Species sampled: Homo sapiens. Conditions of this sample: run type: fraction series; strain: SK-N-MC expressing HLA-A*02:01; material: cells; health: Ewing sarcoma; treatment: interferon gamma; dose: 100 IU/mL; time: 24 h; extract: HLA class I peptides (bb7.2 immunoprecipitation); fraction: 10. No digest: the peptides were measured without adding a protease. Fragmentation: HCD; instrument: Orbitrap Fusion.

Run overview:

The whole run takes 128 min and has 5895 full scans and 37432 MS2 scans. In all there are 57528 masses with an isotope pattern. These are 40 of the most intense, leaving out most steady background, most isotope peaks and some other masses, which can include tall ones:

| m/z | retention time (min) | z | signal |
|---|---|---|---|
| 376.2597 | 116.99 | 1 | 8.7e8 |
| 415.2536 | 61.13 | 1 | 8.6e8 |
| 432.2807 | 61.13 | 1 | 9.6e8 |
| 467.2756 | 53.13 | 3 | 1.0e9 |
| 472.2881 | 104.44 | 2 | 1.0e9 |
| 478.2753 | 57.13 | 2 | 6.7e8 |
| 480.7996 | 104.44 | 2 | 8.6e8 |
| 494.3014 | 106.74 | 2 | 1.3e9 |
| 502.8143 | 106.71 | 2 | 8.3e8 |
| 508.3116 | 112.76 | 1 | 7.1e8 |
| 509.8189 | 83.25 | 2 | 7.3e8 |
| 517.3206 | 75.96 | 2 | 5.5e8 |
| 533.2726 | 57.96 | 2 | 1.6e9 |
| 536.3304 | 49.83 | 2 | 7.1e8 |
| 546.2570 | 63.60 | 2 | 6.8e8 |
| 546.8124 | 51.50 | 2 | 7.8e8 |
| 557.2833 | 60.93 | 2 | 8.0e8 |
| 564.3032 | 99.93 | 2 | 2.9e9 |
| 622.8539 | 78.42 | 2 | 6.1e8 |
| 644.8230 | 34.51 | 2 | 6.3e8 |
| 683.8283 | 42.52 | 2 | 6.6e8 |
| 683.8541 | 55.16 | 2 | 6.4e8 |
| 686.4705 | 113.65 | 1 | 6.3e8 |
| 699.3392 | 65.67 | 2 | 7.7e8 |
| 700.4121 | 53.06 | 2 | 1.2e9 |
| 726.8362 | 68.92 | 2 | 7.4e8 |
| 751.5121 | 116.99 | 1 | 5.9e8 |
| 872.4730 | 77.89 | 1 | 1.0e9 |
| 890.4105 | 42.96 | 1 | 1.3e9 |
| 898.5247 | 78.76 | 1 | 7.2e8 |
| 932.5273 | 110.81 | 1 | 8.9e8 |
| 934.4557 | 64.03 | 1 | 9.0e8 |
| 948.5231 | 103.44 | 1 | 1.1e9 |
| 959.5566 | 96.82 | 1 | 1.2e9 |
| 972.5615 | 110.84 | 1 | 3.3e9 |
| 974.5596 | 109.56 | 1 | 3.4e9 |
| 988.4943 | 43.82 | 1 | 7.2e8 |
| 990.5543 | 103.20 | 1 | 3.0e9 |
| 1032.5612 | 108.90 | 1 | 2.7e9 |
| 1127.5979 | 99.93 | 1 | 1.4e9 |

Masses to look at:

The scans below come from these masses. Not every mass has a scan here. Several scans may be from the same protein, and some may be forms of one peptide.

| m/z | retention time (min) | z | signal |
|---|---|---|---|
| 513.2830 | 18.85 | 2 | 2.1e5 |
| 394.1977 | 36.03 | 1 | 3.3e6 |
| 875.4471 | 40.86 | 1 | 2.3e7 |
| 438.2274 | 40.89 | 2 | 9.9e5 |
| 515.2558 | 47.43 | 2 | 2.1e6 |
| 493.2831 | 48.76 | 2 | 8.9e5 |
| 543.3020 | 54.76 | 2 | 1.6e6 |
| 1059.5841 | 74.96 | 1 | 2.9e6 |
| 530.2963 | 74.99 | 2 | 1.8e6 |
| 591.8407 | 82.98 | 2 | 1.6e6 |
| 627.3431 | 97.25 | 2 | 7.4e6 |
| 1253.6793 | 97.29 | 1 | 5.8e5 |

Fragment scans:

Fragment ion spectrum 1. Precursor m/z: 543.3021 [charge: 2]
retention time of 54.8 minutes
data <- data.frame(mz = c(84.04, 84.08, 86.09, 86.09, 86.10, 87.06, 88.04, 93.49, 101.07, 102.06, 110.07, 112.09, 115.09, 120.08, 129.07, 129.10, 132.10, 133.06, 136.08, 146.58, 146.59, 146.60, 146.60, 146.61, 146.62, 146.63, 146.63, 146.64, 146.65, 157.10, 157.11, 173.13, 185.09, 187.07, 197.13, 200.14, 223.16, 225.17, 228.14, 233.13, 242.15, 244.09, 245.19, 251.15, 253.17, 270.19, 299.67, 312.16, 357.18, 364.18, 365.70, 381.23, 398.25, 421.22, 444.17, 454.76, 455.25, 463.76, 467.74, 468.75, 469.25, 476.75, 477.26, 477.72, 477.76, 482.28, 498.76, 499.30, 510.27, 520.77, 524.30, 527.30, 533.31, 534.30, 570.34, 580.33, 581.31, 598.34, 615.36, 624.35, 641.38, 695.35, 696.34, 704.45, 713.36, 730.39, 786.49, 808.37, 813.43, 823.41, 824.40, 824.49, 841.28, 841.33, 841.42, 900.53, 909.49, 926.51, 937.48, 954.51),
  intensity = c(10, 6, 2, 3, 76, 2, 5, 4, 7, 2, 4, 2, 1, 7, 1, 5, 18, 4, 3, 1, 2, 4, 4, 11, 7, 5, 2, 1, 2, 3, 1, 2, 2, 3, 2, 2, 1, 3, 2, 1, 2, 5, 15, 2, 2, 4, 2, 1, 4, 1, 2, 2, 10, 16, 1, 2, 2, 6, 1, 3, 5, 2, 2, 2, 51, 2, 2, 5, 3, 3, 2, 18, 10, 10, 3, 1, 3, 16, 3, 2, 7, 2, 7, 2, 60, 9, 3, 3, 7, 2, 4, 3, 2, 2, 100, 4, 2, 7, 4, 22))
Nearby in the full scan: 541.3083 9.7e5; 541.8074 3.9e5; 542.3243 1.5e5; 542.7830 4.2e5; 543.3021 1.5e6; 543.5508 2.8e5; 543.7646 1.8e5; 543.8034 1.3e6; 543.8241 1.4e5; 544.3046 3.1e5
Ion assignments: 84.04 -> immonium E-H2O, 86.10 -> immonium L/I, 88.04 -> immonium D, 101.07 -> immonium Q, 102.06 -> immonium E, 112.09 -> immonium R-NH3, 132.10 -> y1, 187.07 -> internal AD, 242.15 -> internal LQ, 244.09 -> internal DQ, 245.19 -> y2, 253.17 -> b2-NH3, 270.19 -> b2, 299.67 -> b5^2, 357.18 -> b6^2, 381.23 -> b3-NH3, 398.25 -> b3, 421.22 -> b7^2, 444.17 -> internal QEAD, 468.75 -> b8-H2O^2, 469.25 -> b8-NH3^2, 477.76 -> b8^2, 499.30 -> a4, 510.27 -> b4-NH3, 527.30 -> b4, 534.30 -> prec-H2O^2, 570.34 -> a5, 580.33 -> b5-H2O, 581.31 -> b5-NH3, 598.34 -> b5, 695.35 -> b6-H2O, 696.34 -> b6-NH3, 713.36 -> b6, 813.43 -> a7, 823.41 -> b7-H2O, 824.40 -> b7-NH3, 841.42 -> b7, 926.51 -> a8, 937.48 -> b8-NH3, 954.51 -> b8
Matches: {"RLQEADQLL": "99%"}
Protein: Golgin subfamily A member 5 (GOLGA5, Q8TBA6)

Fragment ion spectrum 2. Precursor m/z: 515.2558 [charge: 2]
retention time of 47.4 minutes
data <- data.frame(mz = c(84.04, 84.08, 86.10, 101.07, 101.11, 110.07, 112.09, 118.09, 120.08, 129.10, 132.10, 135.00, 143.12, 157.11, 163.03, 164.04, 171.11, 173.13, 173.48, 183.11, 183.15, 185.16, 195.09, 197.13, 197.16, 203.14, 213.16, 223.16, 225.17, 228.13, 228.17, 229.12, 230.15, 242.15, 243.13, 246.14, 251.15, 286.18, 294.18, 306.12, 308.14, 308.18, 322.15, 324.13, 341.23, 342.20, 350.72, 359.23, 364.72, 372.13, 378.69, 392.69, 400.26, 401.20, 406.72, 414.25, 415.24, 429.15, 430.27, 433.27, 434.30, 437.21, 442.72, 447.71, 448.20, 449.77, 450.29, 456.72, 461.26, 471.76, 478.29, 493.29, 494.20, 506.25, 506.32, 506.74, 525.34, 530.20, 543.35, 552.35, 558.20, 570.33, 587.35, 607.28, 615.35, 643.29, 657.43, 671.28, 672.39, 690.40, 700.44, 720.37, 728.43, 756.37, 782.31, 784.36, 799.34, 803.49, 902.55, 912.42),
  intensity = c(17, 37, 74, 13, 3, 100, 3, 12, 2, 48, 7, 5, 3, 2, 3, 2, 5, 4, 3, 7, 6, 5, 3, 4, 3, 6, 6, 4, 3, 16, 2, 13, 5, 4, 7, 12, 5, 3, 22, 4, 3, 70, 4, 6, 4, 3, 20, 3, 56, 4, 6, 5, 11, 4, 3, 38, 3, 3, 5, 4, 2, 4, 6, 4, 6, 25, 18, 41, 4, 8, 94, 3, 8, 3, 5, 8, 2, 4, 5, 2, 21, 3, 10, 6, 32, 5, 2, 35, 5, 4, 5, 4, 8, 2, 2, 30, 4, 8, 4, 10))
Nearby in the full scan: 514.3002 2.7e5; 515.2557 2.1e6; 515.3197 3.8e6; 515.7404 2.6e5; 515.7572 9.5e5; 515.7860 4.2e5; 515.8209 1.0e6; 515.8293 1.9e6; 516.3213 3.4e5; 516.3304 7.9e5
Ion assignments: 84.04 -> immonium E-H2O, 86.10 -> immonium L/I, 101.07 -> immonium Q, 110.07 -> immonium H, 118.09 -> y1, 228.13 -> y2-H2O, 229.12 -> y2-NH3, 246.14 -> y2, 306.12 -> internal HGE-H2O, 308.14 -> b3-CH4SO, 324.13 -> internal HGE, 342.20 -> y3-NH3, 359.23 -> y3, 372.13 -> b3, 392.69 -> b7^2, 429.15 -> b4, 437.21 -> internal HGEI, 447.71 -> b8-H2O^2, 448.20 -> b8-NH3^2, 456.72 -> b8^2, 494.20 -> b5-CH4SO, 506.25 -> prec-H2O^2, 506.74 -> prec-NH3^2, 530.20 -> a5, 558.20 -> b5, 607.28 -> b6-CH4SO, 643.29 -> a6, 671.28 -> b6, 720.37 -> b7-CH4SO, 756.37 -> a7, 784.36 -> b7, 912.42 -> b8
Matches: {"SM[Oxidation]HGEILQV": "99%"}
Protein: ADAMTS-like protein 3 (ADAMTSL3, P82987)
Probably mixed in: RLAHHLVAL (2+), giving 132.10 -> y1, 203.14 -> y2, 341.23 -> b3, 478.29 -> b4, 552.35 -> y5, 615.35 -> b5, 728.43 -> b6

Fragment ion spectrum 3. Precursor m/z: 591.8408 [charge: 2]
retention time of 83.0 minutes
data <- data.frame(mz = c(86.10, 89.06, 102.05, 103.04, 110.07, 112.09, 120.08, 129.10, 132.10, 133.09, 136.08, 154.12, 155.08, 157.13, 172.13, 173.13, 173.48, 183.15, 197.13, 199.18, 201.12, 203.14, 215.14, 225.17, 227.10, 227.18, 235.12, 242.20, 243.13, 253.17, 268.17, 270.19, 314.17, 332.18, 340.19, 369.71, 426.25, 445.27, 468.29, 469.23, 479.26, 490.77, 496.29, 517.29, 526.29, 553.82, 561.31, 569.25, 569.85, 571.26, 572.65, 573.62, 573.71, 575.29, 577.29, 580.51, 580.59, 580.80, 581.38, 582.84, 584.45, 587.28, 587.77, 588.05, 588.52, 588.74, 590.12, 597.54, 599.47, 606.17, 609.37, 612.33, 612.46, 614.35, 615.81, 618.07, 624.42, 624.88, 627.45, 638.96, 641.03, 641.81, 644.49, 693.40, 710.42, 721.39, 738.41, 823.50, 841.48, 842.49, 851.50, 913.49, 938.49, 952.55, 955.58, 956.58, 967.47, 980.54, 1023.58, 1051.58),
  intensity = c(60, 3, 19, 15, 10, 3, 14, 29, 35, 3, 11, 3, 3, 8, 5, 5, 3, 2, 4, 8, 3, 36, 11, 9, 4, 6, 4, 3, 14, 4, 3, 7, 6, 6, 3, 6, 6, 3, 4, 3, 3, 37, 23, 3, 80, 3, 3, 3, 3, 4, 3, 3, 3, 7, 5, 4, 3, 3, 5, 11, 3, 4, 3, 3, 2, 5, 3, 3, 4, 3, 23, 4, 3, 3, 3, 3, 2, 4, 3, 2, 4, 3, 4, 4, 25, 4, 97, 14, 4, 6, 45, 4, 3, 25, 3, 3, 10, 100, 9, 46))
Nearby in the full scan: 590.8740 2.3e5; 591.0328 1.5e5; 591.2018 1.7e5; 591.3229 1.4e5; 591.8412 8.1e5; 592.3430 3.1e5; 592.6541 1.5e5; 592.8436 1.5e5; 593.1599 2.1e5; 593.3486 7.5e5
Ion assignments: 86.10 -> immonium L/I, 102.05 -> immonium E, 112.09 -> immonium R-NH3, 132.10 -> y1, 203.14 -> y2, 215.14 -> internal EL-CO, 227.10 -> internal PE, 242.20 -> a2, 243.13 -> internal EL, 253.17 -> b2-NH3, 270.19 -> b2, 314.17 -> y3-H2O, 332.18 -> y3, 340.19 -> internal LPE, 369.71 -> b6^2, 426.25 -> b7^2, 445.27 -> y4, 468.29 -> a4, 469.23 -> internal PELE, 479.26 -> b4-NH3, 490.77 -> b8^2, 496.29 -> b4, 517.29 -> b9-H2O^2, 526.29 -> b9^2, 581.38 -> a5, 582.84 -> prec-H2O^2, 609.37 -> b5, 710.42 -> a6, 721.39 -> b6-NH3, 738.41 -> b6, 823.50 -> a7, 851.50 -> b7, 913.49 -> y8, 952.55 -> a8, 980.54 -> b8, 1023.58 -> a9, 1051.58 -> b9
Matches: {"RLPELELEAI": "95%"}
Protein: Nuclear receptor coactivator 1 (NCOA1, Q15788)

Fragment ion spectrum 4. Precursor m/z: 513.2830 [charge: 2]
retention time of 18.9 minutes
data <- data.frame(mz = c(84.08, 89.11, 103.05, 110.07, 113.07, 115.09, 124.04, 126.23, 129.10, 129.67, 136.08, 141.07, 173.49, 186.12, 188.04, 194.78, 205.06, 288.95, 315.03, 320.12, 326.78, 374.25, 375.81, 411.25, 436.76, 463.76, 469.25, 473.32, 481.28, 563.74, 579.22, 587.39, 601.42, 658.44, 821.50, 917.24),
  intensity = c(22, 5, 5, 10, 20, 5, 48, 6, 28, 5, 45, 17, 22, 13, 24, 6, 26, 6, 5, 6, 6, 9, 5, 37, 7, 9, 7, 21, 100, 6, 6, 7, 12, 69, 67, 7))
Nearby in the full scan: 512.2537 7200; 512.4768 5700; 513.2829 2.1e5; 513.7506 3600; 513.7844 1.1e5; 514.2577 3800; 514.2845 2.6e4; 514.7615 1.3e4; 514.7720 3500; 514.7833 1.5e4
Ion assignments: 84.08 -> immonium K-NH3, 136.08 -> immonium Y, 141.07 -> b2-CH4SO, 186.12 -> internal GK, 205.06 -> b2, 374.25 -> y3, 411.25 -> y7^2, 473.32 -> y4, 481.28 -> prec-CH4SO^2, 601.42 -> y5, 658.44 -> y6, 821.50 -> y7
Matches: {"GM[Oxidation]YGKVRKA": "99%"}
Protein: Golgin subfamily A member 5 (GOLGA5, Q8TBA6)

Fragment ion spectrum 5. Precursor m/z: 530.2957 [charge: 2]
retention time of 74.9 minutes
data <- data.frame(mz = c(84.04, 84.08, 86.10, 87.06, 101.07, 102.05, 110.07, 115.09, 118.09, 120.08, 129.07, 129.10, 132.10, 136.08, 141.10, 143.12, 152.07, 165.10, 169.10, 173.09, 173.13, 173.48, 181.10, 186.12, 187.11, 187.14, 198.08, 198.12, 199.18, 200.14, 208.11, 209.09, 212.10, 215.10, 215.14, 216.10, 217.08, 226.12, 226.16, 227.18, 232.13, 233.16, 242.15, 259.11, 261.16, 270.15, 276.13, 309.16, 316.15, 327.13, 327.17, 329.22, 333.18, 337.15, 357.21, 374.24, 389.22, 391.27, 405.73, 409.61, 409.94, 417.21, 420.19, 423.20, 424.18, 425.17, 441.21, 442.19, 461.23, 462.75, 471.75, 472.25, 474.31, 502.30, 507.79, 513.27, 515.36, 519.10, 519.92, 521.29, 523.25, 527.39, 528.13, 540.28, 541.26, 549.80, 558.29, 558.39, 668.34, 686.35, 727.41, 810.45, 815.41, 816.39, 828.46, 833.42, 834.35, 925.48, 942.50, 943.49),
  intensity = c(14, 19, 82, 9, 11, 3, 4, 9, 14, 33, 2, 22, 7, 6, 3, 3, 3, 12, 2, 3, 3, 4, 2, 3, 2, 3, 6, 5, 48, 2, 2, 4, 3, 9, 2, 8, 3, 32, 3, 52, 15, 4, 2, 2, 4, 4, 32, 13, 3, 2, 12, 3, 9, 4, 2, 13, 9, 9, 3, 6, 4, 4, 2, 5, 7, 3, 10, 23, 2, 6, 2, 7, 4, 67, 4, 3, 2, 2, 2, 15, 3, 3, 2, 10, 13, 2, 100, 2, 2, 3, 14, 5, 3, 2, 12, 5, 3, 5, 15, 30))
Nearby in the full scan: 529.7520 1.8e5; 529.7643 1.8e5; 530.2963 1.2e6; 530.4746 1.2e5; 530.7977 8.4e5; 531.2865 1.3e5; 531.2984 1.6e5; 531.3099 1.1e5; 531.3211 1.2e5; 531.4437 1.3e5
Ion assignments: 84.04 -> immonium Q-NH3, 86.10 -> immonium L/I, 87.06 -> immonium N, 101.07 -> immonium Q, 118.09 -> y1, 120.08 -> immonium F, 198.12 -> internal QP-CO, 199.18 -> a2, 215.10 -> y2-NH3, 216.10 -> internal TN, 226.12 -> internal QP, 227.18 -> b2, 232.13 -> y2, 233.16 -> internal LF-CO, 261.16 -> internal LF, 276.13 -> internal FQ, 309.16 -> internal PQT-H2O, 316.15 -> y3-NH3, 327.17 -> internal PQT, 333.18 -> y3, 374.24 -> b3, 389.22 -> internal LFQ, 441.21 -> internal PQTN, 461.23 -> y4, 474.31 -> a4, 502.30 -> b4, 521.29 -> prec-H2O^2, 540.28 -> y5-H2O, 541.26 -> y5-NH3, 558.29 -> y5, 668.34 -> y6-H2O, 686.35 -> y6, 727.41 -> b6, 810.45 -> b7-H2O, 815.41 -> y7-H2O, 816.39 -> y7-NH3, 828.46 -> b7, 833.42 -> y7, 925.48 -> b8-NH3, 942.50 -> b8
Matches: {"ILFQPQTNV": "99%"}
Protein: Protein transport protein Sec24D (SEC24D, O94855)

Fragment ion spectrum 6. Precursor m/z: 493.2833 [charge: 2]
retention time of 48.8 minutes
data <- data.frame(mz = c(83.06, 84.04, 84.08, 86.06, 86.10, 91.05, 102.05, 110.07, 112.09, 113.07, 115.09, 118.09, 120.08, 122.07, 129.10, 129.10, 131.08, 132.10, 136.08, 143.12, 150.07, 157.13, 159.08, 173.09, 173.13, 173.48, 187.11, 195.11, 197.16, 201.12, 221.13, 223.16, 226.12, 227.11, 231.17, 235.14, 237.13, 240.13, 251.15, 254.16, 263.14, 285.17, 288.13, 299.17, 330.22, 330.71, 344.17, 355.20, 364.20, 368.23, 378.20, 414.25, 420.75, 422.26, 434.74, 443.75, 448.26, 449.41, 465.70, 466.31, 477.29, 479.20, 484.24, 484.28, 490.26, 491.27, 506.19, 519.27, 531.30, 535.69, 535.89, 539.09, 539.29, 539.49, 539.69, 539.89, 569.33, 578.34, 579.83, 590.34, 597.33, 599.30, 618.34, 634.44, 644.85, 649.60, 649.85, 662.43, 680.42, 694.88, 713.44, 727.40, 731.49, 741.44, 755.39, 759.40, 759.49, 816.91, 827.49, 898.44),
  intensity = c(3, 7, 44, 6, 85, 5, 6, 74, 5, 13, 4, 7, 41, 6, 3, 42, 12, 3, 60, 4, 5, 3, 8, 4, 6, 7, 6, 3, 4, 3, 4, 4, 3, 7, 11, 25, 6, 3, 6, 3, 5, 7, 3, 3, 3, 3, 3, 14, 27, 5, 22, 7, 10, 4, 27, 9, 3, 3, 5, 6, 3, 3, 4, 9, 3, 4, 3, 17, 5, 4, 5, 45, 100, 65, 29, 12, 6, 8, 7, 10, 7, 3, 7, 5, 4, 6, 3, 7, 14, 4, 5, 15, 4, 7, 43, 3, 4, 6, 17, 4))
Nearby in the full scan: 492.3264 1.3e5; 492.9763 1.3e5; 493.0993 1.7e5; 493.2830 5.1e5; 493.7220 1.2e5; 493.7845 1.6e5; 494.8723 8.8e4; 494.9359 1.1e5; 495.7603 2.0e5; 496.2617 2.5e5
Ion assignments: 86.10 -> immonium L/I, 110.07 -> immonium H, 112.09 -> immonium R-NH3, 118.09 -> y1, 120.08 -> immonium F, 131.08 -> a2, 159.08 -> b2, 231.17 -> y2, 288.13 -> b3-H2O, 368.23 -> y3, 378.20 -> b7^2, 414.25 -> y7^2, 434.74 -> b8^2, 484.28 -> prec-H2O^2, 491.27 -> a5, 519.27 -> b5, 590.34 -> a6, 618.34 -> b6, 680.42 -> y6, 727.40 -> a7, 755.39 -> b7, 827.49 -> y7
Matches: {"GTFGRVHLV": "99%"}
Protein: cAMP-dependent protein kinase catalytic subunit PRKX (PRKX, P51817) (or a close relative)

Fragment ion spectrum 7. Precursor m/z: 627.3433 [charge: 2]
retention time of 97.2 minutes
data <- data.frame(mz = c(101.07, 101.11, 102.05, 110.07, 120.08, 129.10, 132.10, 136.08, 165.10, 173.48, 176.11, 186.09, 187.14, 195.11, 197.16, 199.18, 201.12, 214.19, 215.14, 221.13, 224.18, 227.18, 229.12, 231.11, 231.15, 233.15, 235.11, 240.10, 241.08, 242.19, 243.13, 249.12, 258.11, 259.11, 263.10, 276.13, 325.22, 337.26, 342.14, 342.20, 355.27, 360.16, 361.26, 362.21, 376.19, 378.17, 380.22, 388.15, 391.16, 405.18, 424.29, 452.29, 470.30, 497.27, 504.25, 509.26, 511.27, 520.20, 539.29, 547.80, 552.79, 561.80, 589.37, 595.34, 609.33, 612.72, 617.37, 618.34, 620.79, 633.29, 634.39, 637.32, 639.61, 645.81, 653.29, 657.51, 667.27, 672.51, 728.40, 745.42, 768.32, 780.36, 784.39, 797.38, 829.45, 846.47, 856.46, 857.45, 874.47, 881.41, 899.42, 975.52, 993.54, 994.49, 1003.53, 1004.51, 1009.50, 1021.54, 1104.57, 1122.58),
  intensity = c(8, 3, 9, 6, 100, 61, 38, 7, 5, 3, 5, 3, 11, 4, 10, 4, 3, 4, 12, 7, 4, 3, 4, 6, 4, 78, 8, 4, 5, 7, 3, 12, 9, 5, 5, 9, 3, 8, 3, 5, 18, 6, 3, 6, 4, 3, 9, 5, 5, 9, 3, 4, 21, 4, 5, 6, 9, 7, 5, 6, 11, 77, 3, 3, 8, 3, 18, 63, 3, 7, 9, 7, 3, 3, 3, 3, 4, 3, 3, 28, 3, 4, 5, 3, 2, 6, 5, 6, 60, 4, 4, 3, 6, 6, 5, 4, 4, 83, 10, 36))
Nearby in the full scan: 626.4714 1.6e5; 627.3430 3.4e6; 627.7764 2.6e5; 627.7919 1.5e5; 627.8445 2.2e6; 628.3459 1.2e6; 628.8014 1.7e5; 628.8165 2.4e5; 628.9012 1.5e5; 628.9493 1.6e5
Ion assignments: 101.07 -> immonium Q, 101.11 -> a1, 102.05 -> immonium E, 120.08 -> immonium F, 132.10 -> y1, 199.18 -> internal LL-CO, 201.12 -> internal LD-CO, 214.19 -> a2, 215.14 -> y2-H2O, 221.13 -> internal FT-CO, 224.18 -> b2-H2O, 227.18 -> internal LL, 229.12 -> internal LD, 231.11 -> internal FT-H2O, 233.15 -> y2, 235.11 -> internal DF-CO, 240.10 -> internal QE-H2O, 242.19 -> b2, 249.12 -> internal FT, 258.11 -> internal QE, 263.10 -> internal DF, 276.13 -> internal FQ, 337.26 -> b3-H2O, 342.20 -> internal LLD, 355.27 -> b3, 360.16 -> internal EFT-H2O, 362.21 -> y3-H2O, 376.19 -> internal LDF, 378.17 -> internal EFT, 380.22 -> y3, 391.16 -> internal DFQ, 405.18 -> internal FQE, 452.29 -> b4-H2O, 470.30 -> b4, 504.25 -> internal LDFQ, 509.26 -> y4, 511.27 -> b8^2, 520.20 -> internal DFQE, 552.79 -> b9-H2O^2, 561.80 -> b9^2, 589.37 -> a5, 617.37 -> b5, 618.34 -> prec-H2O^2, 637.32 -> y5, 728.40 -> b6-NH3, 745.42 -> b6, 784.39 -> y6, 846.47 -> a7, 856.46 -> b7-H2O, 857.45 -> b7-NH3, 874.47 -> b7, 881.41 -> y7-H2O, 899.42 -> y7, 993.54 -> a8, 994.49 -> y8-H2O, 1003.53 -> b8-H2O, 1004.51 -> b8-NH3, 1021.54 -> b8, 1104.57 -> b9-H2O, 1122.58 -> b9
Matches: {"KLLDFQEFTL": "99%"}
Protein: Nuclease EXOG, mitochondrial (EXOG, Q9Y2C4)

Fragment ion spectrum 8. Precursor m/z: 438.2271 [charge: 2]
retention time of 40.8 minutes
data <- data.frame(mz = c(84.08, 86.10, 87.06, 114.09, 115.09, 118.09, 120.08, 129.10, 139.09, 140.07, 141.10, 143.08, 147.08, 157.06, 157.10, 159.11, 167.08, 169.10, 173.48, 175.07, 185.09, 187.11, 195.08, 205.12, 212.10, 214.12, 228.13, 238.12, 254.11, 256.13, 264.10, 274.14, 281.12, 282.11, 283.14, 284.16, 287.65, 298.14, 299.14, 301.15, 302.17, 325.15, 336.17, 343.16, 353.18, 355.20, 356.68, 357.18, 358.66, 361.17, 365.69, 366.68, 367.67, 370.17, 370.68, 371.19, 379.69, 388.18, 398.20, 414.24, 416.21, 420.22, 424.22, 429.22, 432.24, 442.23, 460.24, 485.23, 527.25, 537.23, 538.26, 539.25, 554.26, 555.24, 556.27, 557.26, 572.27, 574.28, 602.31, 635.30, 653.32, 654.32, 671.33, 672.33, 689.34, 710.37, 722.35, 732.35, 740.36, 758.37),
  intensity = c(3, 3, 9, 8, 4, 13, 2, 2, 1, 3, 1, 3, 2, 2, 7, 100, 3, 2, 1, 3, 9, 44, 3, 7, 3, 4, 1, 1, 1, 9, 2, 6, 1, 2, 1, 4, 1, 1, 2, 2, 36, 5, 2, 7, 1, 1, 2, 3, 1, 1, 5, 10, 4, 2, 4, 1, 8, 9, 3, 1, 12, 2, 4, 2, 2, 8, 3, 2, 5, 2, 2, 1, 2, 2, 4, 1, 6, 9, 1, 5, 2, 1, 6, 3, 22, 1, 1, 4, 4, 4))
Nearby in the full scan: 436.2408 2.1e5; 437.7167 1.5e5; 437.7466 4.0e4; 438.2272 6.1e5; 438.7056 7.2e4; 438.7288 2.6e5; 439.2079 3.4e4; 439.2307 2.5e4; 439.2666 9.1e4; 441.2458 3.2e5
Ion assignments: 87.06 -> immonium N, 118.09 -> y1, 147.08 -> internal SS-CO, 157.06 -> internal SS-H2O, 157.10 -> internal PS-CO, 159.11 -> a2, 167.08 -> internal PS-H2O, 169.10 -> b2-H2O, 175.07 -> internal SS, 185.09 -> internal PS, 187.11 -> b2, 205.12 -> y2, 212.10 -> internal NP, 214.12 -> internal VN, 256.13 -> b3-H2O, 274.14 -> b3, 281.12 -> internal NPS-H2O, 283.14 -> internal SVN-H2O, 284.16 -> y3-H2O, 299.14 -> internal NPS, 301.15 -> internal SVN, 302.17 -> y3, 343.16 -> b4-H2O, 361.17 -> b4, 388.18 -> internal SSVN, 398.20 -> y4-H2O, 416.21 -> y4, 429.22 -> prec-H2O^2, 432.24 -> a5, 442.23 -> b5-H2O, 460.24 -> b5, 556.27 -> b6-H2O, 557.26 -> b6-NH3, 574.28 -> b6, 602.31 -> y6, 653.32 -> b7-H2O, 671.33 -> b7, 689.34 -> y7, 740.36 -> b8-H2O, 758.37 -> b8
Matches: {"SVSSVNPSV": "99%"}
Protein: Golgin subfamily A member 5 (GOLGA5, Q8TBA6)

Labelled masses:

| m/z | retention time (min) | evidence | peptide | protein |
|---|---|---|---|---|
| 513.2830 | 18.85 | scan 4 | GM[Oxidation]YGKVRKA | GOLGA5 |
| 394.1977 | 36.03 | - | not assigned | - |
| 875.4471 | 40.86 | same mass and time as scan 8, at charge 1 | SVSSVNPSV | GOLGA5 |
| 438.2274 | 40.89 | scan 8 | SVSSVNPSV | GOLGA5 |
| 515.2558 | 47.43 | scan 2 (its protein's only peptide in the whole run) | SM[Oxidation]HGEILQV | ADAMTSL3 (rests on one peptide) |
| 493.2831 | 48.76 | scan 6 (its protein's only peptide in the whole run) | GTFGRVHLV | PRKX (or a close relative) (rests on one peptide) |
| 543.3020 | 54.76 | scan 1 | RLQEADQLL | GOLGA5 |
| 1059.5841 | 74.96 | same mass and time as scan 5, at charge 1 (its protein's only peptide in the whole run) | ILFQPQTNV | SEC24D (rests on one peptide) |
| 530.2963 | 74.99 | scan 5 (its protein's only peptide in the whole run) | ILFQPQTNV | SEC24D (rests on one peptide) |
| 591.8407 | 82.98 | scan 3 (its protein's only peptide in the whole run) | RLPELELEAI | NCOA1 (rests on one peptide) |
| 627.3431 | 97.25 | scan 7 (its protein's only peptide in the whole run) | KLLDFQEFTL | EXOG (rests on one peptide) |
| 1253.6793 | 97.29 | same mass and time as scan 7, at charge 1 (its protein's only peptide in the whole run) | KLLDFQEFTL | EXOG (rests on one peptide) |

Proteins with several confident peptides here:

- Scans 1, 4 and 8: 3 peptides of Golgin subfamily A member 5 (GOLGA5, Q8TBA6). These scans cover residues 157-165, 307-315 and 668-676 of its 731 residues.